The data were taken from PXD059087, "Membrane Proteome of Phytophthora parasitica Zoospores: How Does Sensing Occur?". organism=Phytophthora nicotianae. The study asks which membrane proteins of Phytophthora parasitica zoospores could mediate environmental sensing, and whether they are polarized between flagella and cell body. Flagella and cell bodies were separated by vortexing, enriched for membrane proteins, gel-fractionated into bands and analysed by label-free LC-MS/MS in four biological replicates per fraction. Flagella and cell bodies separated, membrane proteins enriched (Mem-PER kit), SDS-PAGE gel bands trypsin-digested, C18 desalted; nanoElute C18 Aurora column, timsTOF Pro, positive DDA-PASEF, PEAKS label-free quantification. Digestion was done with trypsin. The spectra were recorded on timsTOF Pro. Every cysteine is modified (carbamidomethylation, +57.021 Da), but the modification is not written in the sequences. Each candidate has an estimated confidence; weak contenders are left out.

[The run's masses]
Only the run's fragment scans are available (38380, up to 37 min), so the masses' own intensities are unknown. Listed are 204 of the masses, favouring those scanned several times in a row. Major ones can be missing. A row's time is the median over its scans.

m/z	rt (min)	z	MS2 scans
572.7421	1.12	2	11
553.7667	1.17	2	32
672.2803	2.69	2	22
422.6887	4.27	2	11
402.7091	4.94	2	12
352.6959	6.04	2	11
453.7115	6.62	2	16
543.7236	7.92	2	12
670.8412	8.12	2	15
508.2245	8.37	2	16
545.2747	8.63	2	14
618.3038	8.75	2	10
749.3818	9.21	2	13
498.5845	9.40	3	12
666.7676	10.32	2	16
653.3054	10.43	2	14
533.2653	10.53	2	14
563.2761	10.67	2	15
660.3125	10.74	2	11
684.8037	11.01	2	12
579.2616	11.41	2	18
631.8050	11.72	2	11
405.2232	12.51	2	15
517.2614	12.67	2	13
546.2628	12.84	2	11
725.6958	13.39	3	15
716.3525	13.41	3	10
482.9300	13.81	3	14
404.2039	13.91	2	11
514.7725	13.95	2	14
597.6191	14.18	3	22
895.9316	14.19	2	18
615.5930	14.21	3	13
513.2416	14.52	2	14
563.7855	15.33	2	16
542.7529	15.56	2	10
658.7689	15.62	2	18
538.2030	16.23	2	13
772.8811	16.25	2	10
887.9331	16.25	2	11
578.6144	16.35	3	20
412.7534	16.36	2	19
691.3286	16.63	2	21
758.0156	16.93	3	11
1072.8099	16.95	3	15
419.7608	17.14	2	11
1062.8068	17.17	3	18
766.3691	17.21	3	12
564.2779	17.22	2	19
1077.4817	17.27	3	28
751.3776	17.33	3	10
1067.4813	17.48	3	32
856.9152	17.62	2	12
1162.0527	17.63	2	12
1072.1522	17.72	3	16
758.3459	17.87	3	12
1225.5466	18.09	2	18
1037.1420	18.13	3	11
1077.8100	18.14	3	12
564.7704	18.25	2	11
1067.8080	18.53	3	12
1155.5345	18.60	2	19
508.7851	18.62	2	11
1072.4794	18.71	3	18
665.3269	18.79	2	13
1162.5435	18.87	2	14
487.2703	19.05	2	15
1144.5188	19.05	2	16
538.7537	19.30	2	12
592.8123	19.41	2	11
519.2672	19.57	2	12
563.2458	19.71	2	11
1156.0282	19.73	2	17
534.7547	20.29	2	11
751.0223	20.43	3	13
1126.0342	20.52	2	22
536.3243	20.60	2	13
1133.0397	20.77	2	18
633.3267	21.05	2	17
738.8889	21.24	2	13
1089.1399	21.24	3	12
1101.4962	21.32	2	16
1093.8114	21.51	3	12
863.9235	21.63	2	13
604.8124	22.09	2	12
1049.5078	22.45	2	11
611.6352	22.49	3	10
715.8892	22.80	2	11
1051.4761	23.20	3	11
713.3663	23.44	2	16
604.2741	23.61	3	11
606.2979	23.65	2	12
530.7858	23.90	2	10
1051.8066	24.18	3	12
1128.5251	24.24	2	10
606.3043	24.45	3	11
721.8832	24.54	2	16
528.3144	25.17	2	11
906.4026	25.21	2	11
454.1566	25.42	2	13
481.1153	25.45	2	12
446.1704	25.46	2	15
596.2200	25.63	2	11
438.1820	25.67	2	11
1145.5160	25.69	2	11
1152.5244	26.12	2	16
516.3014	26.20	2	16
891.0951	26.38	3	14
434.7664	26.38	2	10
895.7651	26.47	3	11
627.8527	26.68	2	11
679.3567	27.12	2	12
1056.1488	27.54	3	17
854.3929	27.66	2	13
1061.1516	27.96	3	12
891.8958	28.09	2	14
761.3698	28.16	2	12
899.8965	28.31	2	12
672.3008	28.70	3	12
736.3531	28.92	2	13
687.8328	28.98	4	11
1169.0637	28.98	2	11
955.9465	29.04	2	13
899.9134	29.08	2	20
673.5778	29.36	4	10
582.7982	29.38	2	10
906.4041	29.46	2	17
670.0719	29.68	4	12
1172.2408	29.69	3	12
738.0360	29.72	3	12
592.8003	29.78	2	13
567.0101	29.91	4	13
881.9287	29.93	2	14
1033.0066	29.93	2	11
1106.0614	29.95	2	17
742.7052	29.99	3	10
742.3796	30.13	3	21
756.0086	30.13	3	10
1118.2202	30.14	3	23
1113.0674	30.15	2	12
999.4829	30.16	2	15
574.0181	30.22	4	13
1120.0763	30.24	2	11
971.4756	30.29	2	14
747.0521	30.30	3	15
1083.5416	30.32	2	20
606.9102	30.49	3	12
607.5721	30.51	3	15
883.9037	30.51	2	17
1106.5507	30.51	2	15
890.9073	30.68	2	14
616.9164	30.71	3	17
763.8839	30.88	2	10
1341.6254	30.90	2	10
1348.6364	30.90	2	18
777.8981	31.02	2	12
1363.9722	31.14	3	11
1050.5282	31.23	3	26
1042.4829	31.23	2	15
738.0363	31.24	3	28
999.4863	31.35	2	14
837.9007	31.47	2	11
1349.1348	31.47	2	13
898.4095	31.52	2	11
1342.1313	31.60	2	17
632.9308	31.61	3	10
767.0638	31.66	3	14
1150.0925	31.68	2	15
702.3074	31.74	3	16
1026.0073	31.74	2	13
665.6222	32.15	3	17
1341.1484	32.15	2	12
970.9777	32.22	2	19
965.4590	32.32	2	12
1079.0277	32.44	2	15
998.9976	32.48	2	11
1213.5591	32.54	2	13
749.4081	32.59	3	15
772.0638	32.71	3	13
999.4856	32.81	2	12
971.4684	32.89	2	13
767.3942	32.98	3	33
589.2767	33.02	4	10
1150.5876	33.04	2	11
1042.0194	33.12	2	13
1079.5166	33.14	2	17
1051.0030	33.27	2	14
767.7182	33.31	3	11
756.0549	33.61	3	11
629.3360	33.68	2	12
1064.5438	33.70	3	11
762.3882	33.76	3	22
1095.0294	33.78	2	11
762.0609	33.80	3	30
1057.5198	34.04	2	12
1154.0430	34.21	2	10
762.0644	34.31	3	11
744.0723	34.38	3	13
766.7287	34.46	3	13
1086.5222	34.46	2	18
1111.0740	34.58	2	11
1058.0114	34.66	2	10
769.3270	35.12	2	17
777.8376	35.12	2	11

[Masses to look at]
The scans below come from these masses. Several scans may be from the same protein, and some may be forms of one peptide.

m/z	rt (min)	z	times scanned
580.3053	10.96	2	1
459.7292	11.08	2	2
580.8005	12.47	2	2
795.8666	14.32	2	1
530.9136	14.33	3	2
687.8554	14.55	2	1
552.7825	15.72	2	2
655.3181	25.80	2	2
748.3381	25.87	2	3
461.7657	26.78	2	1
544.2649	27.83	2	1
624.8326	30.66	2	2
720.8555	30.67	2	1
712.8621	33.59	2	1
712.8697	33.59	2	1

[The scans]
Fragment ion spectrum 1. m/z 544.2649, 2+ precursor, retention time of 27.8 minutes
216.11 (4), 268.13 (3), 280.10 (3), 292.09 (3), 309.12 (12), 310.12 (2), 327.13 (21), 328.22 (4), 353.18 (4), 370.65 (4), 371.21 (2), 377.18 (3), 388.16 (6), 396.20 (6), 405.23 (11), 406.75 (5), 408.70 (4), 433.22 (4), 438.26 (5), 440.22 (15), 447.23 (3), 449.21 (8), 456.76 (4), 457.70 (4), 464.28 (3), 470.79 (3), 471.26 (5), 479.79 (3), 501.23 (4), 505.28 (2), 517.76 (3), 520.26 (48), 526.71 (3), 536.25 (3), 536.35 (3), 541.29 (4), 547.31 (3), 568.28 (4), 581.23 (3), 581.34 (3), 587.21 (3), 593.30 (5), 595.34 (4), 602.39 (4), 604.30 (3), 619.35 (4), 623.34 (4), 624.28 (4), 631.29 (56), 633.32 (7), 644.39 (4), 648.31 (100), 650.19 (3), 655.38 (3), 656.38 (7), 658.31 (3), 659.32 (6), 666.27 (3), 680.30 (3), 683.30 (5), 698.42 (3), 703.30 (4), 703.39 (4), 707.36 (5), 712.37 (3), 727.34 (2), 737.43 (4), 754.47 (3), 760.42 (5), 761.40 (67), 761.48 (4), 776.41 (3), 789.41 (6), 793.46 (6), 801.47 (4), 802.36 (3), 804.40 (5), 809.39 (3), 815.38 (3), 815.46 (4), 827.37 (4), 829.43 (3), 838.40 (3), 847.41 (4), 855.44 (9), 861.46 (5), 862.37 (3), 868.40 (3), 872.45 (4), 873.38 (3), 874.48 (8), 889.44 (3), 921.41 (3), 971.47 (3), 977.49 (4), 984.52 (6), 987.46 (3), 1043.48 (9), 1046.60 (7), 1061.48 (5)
Suggested sequence: [Gln->pyro-Glu]-QSQLQDMVR - 98%
Protein: 1,3-beta-glucan synthase (L917_03499, W2LSR4)
Peak assignments:
309.12 b3-H2O
327.13 b3
405.23 y3
440.22 b4
520.26 y4
568.28 b5
631.29 y5-NH3
648.31 y5
666.27 b6-NH3
683.30 b6
761.40 y6
889.44 y7

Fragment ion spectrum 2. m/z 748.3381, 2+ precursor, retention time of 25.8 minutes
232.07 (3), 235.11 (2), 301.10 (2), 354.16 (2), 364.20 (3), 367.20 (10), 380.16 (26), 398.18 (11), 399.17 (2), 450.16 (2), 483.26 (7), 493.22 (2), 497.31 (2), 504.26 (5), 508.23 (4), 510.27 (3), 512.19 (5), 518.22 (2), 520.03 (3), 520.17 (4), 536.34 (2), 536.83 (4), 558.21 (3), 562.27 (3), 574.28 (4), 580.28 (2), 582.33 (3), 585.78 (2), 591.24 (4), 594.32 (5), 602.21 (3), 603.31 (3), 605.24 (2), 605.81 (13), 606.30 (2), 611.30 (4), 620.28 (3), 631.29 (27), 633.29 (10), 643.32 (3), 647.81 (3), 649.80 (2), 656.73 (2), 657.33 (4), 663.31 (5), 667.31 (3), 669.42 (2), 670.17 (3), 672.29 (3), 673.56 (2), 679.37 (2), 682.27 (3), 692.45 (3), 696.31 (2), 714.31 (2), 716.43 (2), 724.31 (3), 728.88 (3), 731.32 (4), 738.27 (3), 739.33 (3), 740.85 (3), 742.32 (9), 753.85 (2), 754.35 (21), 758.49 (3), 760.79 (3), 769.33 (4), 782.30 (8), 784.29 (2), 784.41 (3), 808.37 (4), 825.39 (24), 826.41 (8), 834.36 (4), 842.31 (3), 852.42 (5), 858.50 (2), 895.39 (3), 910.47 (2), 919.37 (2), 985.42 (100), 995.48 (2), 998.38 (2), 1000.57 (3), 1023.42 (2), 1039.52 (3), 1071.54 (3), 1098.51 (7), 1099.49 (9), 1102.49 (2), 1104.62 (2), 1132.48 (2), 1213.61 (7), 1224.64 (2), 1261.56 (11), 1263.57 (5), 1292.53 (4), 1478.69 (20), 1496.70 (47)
Suggested sequence: FSYICACQVYGK - 99%
Protein: 1,3-beta-glucan synthase (L917_03499, W2LSR4)
Peak assignments:
232.07 internal CA
235.11 b2
367.20 y3
380.16 b3-H2O
398.18 b3
493.22 y8 2+
594.32 y5
631.29 y10 2+
724.31 b6-H2O
739.33 precursor-H2O 2+
742.32 b6
754.35 y6
808.37 y7-NH3
825.39 y7
985.42 y8
1098.51 y9
1261.56 y10
1292.53 b10

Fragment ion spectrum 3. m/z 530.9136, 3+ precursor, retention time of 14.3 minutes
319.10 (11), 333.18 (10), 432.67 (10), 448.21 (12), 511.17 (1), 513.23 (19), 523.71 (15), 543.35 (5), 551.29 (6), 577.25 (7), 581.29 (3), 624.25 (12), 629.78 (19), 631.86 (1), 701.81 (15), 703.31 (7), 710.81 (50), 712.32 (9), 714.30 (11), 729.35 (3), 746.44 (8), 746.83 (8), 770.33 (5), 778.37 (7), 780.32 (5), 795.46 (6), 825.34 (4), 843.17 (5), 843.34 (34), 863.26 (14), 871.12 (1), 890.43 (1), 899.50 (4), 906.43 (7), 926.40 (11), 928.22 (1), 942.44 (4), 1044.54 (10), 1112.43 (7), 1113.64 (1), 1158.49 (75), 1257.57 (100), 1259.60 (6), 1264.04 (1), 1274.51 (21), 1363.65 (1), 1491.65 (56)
Suggested sequence: VAYVDTVEHEDGEK - 99%
Protein: 1,3-beta-glucan synthase (L917_03499, W2LSR4)
Peak assignments:
333.18 y3
448.21 y4
511.17 internal EHED
513.23 y9-H2O 2+
577.25 y5
629.78 b11 2+
701.81 y12-H2O 2+
710.81 y12 2+
714.30 y6
825.34 y7-H2O
843.34 y7
1158.49 y10
1257.57 y11
1491.65 y13

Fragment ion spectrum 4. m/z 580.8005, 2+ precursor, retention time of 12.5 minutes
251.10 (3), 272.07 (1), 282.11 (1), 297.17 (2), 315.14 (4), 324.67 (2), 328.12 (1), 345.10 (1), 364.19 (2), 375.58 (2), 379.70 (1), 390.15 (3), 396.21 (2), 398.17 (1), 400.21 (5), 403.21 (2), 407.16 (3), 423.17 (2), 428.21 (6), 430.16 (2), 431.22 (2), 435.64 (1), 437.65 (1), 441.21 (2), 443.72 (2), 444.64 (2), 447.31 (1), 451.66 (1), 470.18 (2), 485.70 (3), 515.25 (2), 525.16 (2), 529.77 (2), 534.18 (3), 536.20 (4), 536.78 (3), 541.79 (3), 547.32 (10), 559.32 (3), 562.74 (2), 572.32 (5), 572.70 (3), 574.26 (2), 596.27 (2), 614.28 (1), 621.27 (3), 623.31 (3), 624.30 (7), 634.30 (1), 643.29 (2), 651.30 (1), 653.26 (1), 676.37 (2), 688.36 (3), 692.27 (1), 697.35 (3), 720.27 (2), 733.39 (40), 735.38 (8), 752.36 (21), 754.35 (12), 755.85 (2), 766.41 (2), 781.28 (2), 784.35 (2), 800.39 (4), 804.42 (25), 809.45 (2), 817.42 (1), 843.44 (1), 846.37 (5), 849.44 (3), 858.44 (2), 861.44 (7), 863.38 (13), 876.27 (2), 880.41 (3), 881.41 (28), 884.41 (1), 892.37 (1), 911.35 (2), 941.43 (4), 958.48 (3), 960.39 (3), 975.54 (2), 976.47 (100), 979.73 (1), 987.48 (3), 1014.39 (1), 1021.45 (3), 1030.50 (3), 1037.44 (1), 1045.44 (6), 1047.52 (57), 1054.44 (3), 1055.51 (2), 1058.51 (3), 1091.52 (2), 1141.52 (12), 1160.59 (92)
Suggested sequence: LAN[Deamidated]GAGETSLAR - 99%
Protein: 1,3-beta-glucan synthase (L917_03499, W2LSR4)
Peak assignments:
428.21 b5
431.22 y9 2+
515.25 y11-H2O 2+
547.32 y5
596.27 b7-H2O
614.28 b7
676.37 y6
733.39 y7
784.35 b9-H2O
804.42 y8
843.44 y9-H2O
861.44 y9
976.47 y10
1030.50 y11-NH3
1047.52 y11
1160.59 precursor

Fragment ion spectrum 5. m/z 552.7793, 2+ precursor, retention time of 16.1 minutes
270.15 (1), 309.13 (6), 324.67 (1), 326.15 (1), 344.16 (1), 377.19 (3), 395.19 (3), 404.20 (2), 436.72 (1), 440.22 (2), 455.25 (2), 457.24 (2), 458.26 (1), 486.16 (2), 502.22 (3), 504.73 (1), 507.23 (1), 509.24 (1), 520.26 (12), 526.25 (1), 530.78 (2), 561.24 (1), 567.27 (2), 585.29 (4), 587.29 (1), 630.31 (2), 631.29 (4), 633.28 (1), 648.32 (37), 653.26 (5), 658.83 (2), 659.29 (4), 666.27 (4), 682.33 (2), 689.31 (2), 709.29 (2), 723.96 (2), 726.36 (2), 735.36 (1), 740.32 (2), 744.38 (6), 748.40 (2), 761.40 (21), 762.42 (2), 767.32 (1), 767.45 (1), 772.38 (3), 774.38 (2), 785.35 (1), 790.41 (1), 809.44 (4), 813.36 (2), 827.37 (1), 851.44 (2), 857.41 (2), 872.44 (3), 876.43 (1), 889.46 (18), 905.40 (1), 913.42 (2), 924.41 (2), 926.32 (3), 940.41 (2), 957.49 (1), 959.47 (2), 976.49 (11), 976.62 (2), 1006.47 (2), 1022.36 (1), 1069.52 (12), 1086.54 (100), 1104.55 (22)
Against scan 1, the neutral mass is about 17.03 Da heavier. The peaks in common include scan 1's y4, y5, y6 and y7. Shifted by that mass: scan 1's b3 to 344.16, b4 to 457.24.
Suggested sequence: QSQLQDMVR - 99%
Protein: 1,3-beta-glucan synthase (L917_03499, W2LSR4)
Peak assignments:
326.15 b3-H2O
344.16 b3
436.72 y7-NH3 2+
457.24 b4
520.26 y4
630.31 y5-H2O
631.29 y5-NH3
648.32 y5
744.38 y6-NH3
761.40 y6
813.36 b7-H2O
872.44 y7-NH3
889.46 y7
959.47 y8-NH3
976.49 y8
1104.55 precursor

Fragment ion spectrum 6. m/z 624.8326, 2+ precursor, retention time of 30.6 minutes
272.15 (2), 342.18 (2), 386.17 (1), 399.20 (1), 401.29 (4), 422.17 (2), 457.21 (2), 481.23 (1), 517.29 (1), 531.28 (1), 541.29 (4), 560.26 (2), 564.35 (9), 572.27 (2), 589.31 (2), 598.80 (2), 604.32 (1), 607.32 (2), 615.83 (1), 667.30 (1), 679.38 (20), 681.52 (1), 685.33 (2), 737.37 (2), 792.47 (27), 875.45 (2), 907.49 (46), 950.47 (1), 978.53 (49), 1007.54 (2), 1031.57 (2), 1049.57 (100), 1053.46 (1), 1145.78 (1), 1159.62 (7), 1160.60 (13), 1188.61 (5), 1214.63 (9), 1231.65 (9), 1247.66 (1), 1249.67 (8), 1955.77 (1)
Suggested sequence: AQAADIDYLLR - 99%
Protein: 1,3-beta-glucan synthase (L917_03499, W2LSR4)
Peak assignments:
342.18 b4
401.29 y3
457.21 b5
564.35 y4
589.31 y10 2+
615.83 precursor-H2O 2+
667.30 b7-H2O
679.38 y5
792.47 y6
907.49 y7
978.53 y8
1031.57 y9-H2O
1049.57 y9
1159.62 y10-H2O
1160.60 y10-NH3

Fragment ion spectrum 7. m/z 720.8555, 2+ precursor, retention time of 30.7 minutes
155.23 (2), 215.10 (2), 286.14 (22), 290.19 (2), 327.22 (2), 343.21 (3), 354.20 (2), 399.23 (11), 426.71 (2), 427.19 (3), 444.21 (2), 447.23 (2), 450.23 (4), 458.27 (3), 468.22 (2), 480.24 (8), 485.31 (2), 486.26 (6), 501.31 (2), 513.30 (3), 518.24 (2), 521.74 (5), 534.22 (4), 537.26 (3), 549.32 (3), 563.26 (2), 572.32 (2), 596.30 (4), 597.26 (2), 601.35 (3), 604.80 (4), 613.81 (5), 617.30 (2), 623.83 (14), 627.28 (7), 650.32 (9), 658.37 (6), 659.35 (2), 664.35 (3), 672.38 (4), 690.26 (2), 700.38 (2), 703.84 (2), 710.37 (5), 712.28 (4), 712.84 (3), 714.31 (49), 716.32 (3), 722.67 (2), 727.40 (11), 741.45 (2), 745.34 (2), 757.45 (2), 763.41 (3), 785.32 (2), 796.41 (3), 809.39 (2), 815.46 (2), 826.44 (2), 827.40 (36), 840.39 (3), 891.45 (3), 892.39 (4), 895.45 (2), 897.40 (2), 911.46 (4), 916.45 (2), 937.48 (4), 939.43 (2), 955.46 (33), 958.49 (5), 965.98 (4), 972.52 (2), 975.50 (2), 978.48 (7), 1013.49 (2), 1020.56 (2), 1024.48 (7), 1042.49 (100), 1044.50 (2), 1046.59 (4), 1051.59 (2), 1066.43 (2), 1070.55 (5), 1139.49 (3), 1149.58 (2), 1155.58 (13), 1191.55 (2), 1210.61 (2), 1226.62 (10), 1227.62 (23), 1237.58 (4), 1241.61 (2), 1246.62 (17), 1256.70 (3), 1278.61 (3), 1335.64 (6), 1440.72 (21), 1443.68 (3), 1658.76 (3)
Suggested sequence: DVALSQISM[Oxidation]FEGK - 99%
Protein: 1,3-beta-glucan synthase (L917_03499, W2LSR4)
Peak assignments:
215.10 b2
286.14 b3
399.23 b4
480.24 y4
486.26 b5
521.74 y9 2+
604.80 y11-H2O 2+
613.81 y11 2+
627.28 y5
650.32 y6-CH4SO
710.37 b7-NH3
714.31 y6
727.40 b7
763.41 y7-CH4SO
796.41 b8-H2O
809.39 y7-H2O
827.40 y7
955.46 y8
1024.48 y9-H2O
1042.49 y9
1155.58 y10
1226.62 y11
1237.58 b11

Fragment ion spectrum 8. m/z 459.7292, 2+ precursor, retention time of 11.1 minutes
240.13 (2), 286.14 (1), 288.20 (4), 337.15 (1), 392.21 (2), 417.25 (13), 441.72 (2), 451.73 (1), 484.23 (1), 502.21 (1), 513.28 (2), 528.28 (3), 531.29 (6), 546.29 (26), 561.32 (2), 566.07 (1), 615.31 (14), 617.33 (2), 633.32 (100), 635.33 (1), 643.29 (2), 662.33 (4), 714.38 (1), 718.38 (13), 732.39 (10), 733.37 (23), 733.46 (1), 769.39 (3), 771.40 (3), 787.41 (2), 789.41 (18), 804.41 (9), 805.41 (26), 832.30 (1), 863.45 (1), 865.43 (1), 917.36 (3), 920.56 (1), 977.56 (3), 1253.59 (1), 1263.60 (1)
Suggested sequence: EGVSEELR - 99%
Protein: 1,3-beta-glucan synthase (L917_03499, W2LSR4)
Peak assignments:
286.14 b3
288.20 y2
417.25 y3
528.28 y4-H2O
546.29 y4
615.31 y5-H2O
633.32 y5
714.38 y6-H2O
732.39 y6
771.40 y7-H2O
789.41 y7

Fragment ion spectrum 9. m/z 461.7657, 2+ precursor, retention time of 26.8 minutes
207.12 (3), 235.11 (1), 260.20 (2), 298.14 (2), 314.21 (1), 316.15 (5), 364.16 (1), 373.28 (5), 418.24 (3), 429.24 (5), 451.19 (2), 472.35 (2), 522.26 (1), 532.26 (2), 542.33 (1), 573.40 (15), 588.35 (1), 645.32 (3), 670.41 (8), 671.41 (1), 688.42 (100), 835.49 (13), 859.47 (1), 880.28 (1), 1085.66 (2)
Suggested sequence: SFDTVLIK - 99%
Protein: 1,3-beta-glucan synthase (L917_03499, W2LSR4)
Peak assignments:
207.12 a2
235.11 b2
260.20 y2
298.14 internal DTV-H2O
314.21 internal TVL
316.15 internal DTV
373.28 y3
418.24 y7 2+
429.24 internal DTVL
451.19 b4
472.35 y4
573.40 y5
645.32 b6-H2O
670.41 y6-H2O
671.41 y6-NH3
688.42 y6
835.49 y7

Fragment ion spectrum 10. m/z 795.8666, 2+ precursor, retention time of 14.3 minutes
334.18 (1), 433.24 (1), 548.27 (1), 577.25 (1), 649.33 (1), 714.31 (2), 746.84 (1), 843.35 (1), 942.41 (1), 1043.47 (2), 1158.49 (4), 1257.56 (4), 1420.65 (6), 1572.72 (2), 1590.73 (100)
Same neutral mass as scan 3, in a different charge state and at about the same time. Shared peaks include that scan's y5, y6, y7, y10 and y11.
Suggested sequence: VAYVDTVEHEDGEK - 99%
Protein: 1,3-beta-glucan synthase (L917_03499, W2LSR4)
Peak assignments:
334.18 b3
433.24 b4
548.27 b5
577.25 y5
649.33 b6
714.31 y6
843.35 y7
942.41 y8
1043.47 y9
1158.49 y10
1257.56 y11
1420.65 y12
1590.73 precursor

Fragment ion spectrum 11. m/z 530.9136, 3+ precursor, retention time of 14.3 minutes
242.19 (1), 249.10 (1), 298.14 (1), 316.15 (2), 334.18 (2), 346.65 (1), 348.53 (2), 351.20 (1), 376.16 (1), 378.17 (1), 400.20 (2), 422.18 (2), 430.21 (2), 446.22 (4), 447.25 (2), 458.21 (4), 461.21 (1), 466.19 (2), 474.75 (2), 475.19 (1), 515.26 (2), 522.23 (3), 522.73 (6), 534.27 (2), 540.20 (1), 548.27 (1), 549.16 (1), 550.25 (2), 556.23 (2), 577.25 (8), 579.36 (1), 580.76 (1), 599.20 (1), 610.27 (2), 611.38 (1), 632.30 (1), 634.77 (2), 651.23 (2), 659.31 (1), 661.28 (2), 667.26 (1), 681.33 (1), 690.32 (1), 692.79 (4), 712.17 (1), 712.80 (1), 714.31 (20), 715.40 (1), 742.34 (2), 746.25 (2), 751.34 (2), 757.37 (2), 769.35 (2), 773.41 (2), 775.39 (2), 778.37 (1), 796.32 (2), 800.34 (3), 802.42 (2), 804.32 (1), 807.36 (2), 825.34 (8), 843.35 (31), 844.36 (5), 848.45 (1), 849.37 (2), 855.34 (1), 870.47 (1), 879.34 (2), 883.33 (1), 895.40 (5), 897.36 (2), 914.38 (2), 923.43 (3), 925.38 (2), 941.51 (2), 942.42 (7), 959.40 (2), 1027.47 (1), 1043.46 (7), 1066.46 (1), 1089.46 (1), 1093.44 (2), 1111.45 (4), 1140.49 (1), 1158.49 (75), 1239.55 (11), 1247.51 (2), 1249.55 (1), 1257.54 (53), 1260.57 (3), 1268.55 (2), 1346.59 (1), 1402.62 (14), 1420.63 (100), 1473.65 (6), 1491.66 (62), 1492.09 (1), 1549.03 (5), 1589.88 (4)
The same precursor as scan 3 and at about the same time. Recurring here: that scan's y5, y6, y7, y10 and y13.
Suggested sequence: VAYVDTVEHEDGEK - 99%
Protein: 1,3-beta-glucan synthase (L917_03499, W2LSR4)
Peak assignments:
316.15 y3-NH3
334.18 b3
378.17 internal YVD
422.18 y7 2+
522.23 y9 2+
548.27 b5
577.25 y5
714.31 y6
825.34 y7-H2O
843.35 y7
925.38 y8-NH3
942.42 y8
1043.46 y9
1140.49 y10-H2O
1158.49 y10
1239.55 y11-H2O
1257.54 y11
1402.62 y12-H2O
1420.63 y12
1473.65 y13-H2O
1491.66 y13

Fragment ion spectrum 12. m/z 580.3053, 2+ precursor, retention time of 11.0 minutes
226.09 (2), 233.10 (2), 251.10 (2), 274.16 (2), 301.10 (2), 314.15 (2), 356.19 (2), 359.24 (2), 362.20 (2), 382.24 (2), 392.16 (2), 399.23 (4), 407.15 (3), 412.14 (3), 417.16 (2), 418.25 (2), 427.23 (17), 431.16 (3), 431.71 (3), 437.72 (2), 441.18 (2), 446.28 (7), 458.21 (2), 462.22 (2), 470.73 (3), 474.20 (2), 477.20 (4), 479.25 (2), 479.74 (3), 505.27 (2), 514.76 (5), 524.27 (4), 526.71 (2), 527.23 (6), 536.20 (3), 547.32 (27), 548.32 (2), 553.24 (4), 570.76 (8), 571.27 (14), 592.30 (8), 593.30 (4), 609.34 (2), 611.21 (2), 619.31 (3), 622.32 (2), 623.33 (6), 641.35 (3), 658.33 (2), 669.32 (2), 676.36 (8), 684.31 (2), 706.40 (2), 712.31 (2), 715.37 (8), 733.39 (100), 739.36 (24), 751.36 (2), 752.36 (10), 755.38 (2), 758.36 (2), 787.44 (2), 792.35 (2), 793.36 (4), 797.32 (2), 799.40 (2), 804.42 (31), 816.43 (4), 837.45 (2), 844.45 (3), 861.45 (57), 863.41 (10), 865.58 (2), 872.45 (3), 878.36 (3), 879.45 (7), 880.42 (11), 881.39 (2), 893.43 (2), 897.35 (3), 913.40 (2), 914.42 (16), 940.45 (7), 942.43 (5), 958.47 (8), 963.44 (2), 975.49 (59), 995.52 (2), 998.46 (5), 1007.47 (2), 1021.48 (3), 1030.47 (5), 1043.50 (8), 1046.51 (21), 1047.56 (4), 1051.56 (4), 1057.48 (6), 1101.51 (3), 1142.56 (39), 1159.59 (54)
Compared with scan 4, this peptide measures about 0.99 Da lighter. Recurring here: that scan's y5, y6, y7, y8 and y9. Moved by the same mass: that scan's y10 to 975.49, y11 to 1046.51.
Suggested sequence: LANGAGETSLAR - 99%
Protein: 1,3-beta-glucan synthase (L917_03499, W2LSR4)
Peak assignments:
314.15 internal ANGA
356.19 b4
359.24 y3
399.23 a5
427.23 b5
446.28 y4
479.25 y10-H2O 2+
479.74 y10-NH3 2+
514.76 y11-H2O 2+
547.32 y5
676.36 y6
715.37 y7-H2O
733.39 y7
804.42 y8
861.45 y9
958.47 y10-NH3
975.49 y10
1046.51 y11

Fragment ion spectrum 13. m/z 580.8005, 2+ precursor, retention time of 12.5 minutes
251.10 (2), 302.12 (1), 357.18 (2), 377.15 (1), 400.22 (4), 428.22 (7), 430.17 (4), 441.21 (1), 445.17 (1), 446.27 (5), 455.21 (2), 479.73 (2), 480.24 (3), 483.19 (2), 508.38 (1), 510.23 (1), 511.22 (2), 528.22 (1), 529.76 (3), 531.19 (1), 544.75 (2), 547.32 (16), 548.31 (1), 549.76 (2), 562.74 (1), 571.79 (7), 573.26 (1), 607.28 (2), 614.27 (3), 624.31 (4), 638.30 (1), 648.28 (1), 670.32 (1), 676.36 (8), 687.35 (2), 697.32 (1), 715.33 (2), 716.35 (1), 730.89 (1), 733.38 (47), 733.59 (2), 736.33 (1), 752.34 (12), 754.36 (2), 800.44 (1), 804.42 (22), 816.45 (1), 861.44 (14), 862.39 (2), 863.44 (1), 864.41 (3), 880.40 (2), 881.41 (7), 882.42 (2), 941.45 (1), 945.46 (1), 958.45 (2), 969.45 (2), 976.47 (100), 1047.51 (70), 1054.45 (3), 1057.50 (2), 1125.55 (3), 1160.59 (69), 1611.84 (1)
Same precursor as scan 4 and at about the same time. Shared peaks include scan 4's b7, y5, y6, y7, y8, y9, y10 and y11.
Suggested sequence: LAN[Deamidated]GAGETSLAR - 99%
Protein: 1,3-beta-glucan synthase (L917_03499, W2LSR4)
Peak assignments:
357.18 b4
428.22 b5
446.27 y4
479.73 y10-H2O 2+
547.32 y5
571.79 precursor-H2O 2+
614.27 b7
676.36 y6
697.32 b8-H2O
715.33 b8
716.35 y7-NH3
733.38 y7
804.42 y8
861.44 y9
958.45 y10-H2O
969.45 b11-NH3
976.47 y10
1047.51 y11
1160.59 precursor

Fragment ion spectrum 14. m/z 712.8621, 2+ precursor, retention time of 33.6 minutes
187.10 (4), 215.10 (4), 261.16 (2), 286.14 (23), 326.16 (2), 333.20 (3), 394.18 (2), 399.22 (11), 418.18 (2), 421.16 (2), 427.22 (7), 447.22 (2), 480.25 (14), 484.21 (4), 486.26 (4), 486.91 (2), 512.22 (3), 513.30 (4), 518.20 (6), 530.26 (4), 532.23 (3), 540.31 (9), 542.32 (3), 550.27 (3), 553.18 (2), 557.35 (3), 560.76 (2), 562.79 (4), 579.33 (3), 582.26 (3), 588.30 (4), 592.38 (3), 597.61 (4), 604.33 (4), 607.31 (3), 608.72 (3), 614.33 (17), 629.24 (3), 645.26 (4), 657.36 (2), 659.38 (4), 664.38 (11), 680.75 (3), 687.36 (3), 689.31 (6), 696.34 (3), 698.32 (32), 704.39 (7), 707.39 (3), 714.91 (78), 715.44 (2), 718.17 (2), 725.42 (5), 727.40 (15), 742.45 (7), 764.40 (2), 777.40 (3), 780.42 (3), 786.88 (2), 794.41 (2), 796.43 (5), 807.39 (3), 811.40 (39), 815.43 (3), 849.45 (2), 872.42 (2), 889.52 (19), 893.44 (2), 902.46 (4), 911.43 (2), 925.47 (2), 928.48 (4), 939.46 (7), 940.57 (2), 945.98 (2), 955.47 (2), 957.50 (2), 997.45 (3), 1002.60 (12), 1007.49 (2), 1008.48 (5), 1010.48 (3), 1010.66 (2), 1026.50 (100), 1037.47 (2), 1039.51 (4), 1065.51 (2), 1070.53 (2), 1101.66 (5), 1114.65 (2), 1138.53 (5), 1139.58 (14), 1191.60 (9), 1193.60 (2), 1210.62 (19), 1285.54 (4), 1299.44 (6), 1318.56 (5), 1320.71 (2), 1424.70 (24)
Against scan 7, this peptide measures about 15.99 Da lighter. Shared peaks include scan 7's b2, b3, b4, b5, b7 and y4. Shifted by that mass: that scan's y6 to 698.32, y7 to 811.40, y8 to 939.46, y9 to 1026.50, y10 to 1139.58.
Suggested sequence: DVALSQISMFEGK - 99%
Protein: 1,3-beta-glucan synthase (L917_03499, W2LSR4)
Peak assignments:
215.10 b2
286.14 b3
399.22 b4
480.25 y4
486.26 b5
614.33 b6
698.32 y6
727.40 b7
796.43 b8-H2O
811.40 y7
939.46 y8
1008.48 y9-H2O
1026.50 y9
1139.58 y10
1193.60 y11-NH3
1210.62 y11

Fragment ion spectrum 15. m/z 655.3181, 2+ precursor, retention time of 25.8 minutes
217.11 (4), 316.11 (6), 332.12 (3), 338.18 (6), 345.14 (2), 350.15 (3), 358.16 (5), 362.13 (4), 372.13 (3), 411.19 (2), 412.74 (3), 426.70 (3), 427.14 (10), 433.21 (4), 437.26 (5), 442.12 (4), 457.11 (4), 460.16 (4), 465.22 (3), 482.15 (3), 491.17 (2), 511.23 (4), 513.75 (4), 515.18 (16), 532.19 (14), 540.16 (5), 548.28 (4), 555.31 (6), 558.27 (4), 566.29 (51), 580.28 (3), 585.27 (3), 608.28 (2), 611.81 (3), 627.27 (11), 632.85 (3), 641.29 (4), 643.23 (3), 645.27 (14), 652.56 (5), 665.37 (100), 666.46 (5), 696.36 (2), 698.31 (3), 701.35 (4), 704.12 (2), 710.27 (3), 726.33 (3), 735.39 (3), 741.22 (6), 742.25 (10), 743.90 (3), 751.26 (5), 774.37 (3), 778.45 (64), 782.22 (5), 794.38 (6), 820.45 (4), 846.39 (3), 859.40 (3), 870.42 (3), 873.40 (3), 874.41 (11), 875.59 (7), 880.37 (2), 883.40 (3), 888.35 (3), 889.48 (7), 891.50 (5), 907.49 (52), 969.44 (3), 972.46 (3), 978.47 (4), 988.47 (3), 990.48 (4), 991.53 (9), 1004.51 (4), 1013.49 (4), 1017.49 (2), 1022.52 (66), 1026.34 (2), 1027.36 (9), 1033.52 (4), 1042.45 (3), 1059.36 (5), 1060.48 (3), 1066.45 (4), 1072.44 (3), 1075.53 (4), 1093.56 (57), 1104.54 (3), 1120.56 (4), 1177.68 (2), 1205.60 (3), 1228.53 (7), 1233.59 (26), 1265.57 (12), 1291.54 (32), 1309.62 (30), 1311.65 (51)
Suggested sequence: SEADEIVEVYR - 99%
Protein: 1,3-beta-glucan synthase (L917_03499, W2LSR4)
Peak assignments:
316.11 internal EAD
338.18 y2
358.16 internal DEI
437.26 y3
532.19 b5
548.28 y4-H2O
566.29 y4
611.81 y10 2+
627.27 b6-H2O
645.27 b6
665.37 y5
726.33 b7-H2O
778.45 y6
873.40 b8
889.48 y7-H2O
907.49 y7
972.46 b9
1004.51 y8-H2O
1022.52 y8
1075.53 y9-H2O
1093.56 y9

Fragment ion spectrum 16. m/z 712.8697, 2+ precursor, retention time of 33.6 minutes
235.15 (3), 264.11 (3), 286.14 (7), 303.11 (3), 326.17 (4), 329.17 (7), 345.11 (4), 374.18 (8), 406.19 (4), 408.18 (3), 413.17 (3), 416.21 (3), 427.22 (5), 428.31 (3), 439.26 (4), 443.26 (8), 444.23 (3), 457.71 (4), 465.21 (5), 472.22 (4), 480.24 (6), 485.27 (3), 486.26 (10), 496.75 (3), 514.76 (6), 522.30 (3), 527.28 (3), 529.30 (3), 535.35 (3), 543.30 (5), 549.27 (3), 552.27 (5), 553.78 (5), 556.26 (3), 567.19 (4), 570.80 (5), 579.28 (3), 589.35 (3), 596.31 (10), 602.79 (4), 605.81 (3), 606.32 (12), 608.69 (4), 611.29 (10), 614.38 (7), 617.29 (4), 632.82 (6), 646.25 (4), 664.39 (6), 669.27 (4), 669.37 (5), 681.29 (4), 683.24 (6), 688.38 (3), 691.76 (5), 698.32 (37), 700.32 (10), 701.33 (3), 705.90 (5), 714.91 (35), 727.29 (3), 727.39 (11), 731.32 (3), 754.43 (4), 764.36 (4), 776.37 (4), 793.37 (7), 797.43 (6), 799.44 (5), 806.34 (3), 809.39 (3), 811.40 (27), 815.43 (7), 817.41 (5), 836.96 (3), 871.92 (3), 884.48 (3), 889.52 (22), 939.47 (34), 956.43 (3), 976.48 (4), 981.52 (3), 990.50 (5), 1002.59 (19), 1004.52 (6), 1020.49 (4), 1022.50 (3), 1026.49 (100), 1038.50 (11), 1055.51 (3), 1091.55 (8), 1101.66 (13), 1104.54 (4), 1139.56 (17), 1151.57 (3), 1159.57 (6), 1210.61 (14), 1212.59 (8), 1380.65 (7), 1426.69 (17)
Same precursor as scan 14 and at about the same time. The peaks in common include scan 14's b7, y4, y6, y7, y8, y9, y10 and y11.
Suggested sequence: DVALSQISMFEGK - 90%
Protein: 1,3-beta-glucan synthase (L917_03499, W2LSR4)
Peak assignments:
286.14 b3
416.21 internal SQIS
480.24 y4
486.26 b5
596.31 b6-H2O
605.81 y11 2+
611.29 y5
681.29 y6-NH3
698.32 y6
727.39 b7
811.40 y7
939.47 y8
1026.49 y9
1139.56 y10
1210.61 y11

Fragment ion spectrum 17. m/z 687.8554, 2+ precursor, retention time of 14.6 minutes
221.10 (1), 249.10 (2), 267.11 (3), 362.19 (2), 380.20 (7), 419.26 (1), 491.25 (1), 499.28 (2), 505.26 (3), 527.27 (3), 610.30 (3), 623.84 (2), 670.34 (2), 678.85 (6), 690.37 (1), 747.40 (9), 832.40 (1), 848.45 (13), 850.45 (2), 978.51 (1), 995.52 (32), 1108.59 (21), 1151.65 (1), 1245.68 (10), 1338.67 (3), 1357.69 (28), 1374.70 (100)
Suggested sequence: EHIFTGNASSLAK - 99%
Protein: 1,3-beta-glucan synthase (L917_03499, W2LSR4)
Peak assignments:
249.10 b2-H2O
267.11 b2
362.19 b3-H2O
380.20 b3
610.30 b5-H2O
678.85 precursor-H2O 2+
690.37 y7
747.40 y8
848.45 y9
978.51 y10-NH3
995.52 y10
1108.59 y11
1245.68 y12
1374.70 precursor

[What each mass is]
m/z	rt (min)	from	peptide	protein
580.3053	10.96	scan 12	LANGAGETSLAR	1,3-beta-glucan synthase (W2LSR4)
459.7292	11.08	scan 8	EGVSEELR	1,3-beta-glucan synthase (W2LSR4)
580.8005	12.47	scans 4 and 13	LAN[Deamidated]GAGETSLAR	1,3-beta-glucan synthase (W2LSR4)
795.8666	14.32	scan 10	VAYVDTVEHEDGEK	1,3-beta-glucan synthase (W2LSR4)
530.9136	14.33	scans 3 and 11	VAYVDTVEHEDGEK	1,3-beta-glucan synthase (W2LSR4)
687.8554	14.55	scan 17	EHIFTGNASSLAK	1,3-beta-glucan synthase (W2LSR4)
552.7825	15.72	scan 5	QSQLQDMVR	1,3-beta-glucan synthase (W2LSR4)
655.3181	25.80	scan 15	SEADEIVEVYR	1,3-beta-glucan synthase (W2LSR4)
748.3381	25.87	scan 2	FSYICACQVYGK	1,3-beta-glucan synthase (W2LSR4)
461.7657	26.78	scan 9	SFDTVLIK	1,3-beta-glucan synthase (W2LSR4)
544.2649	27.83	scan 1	[Gln->pyro-Glu]-QSQLQDMVR	1,3-beta-glucan synthase (W2LSR4)
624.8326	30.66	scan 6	AQAADIDYLLR	1,3-beta-glucan synthase (W2LSR4)
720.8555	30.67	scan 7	DVALSQISM[Oxidation]FEGK	1,3-beta-glucan synthase (W2LSR4)
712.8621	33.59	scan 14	DVALSQISMFEGK	1,3-beta-glucan synthase (W2LSR4)
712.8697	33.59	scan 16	DVALSQISMFEGK	1,3-beta-glucan synthase (W2LSR4)

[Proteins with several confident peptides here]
- Scans 1, 2, 3, 4, 5, 6, 7, 8, 9, 10, 11, 12, 13, 14, 15, 16 and 17: 10 peptides of 1,3-beta-glucan synthase (L917_03499, W2LSR4). These scans cover residues 1003-1011, 1014-1025, 1032-1042, 1049-1081, 1150-1162, 1245-1269 and 1956-1963 of its 2228 residues.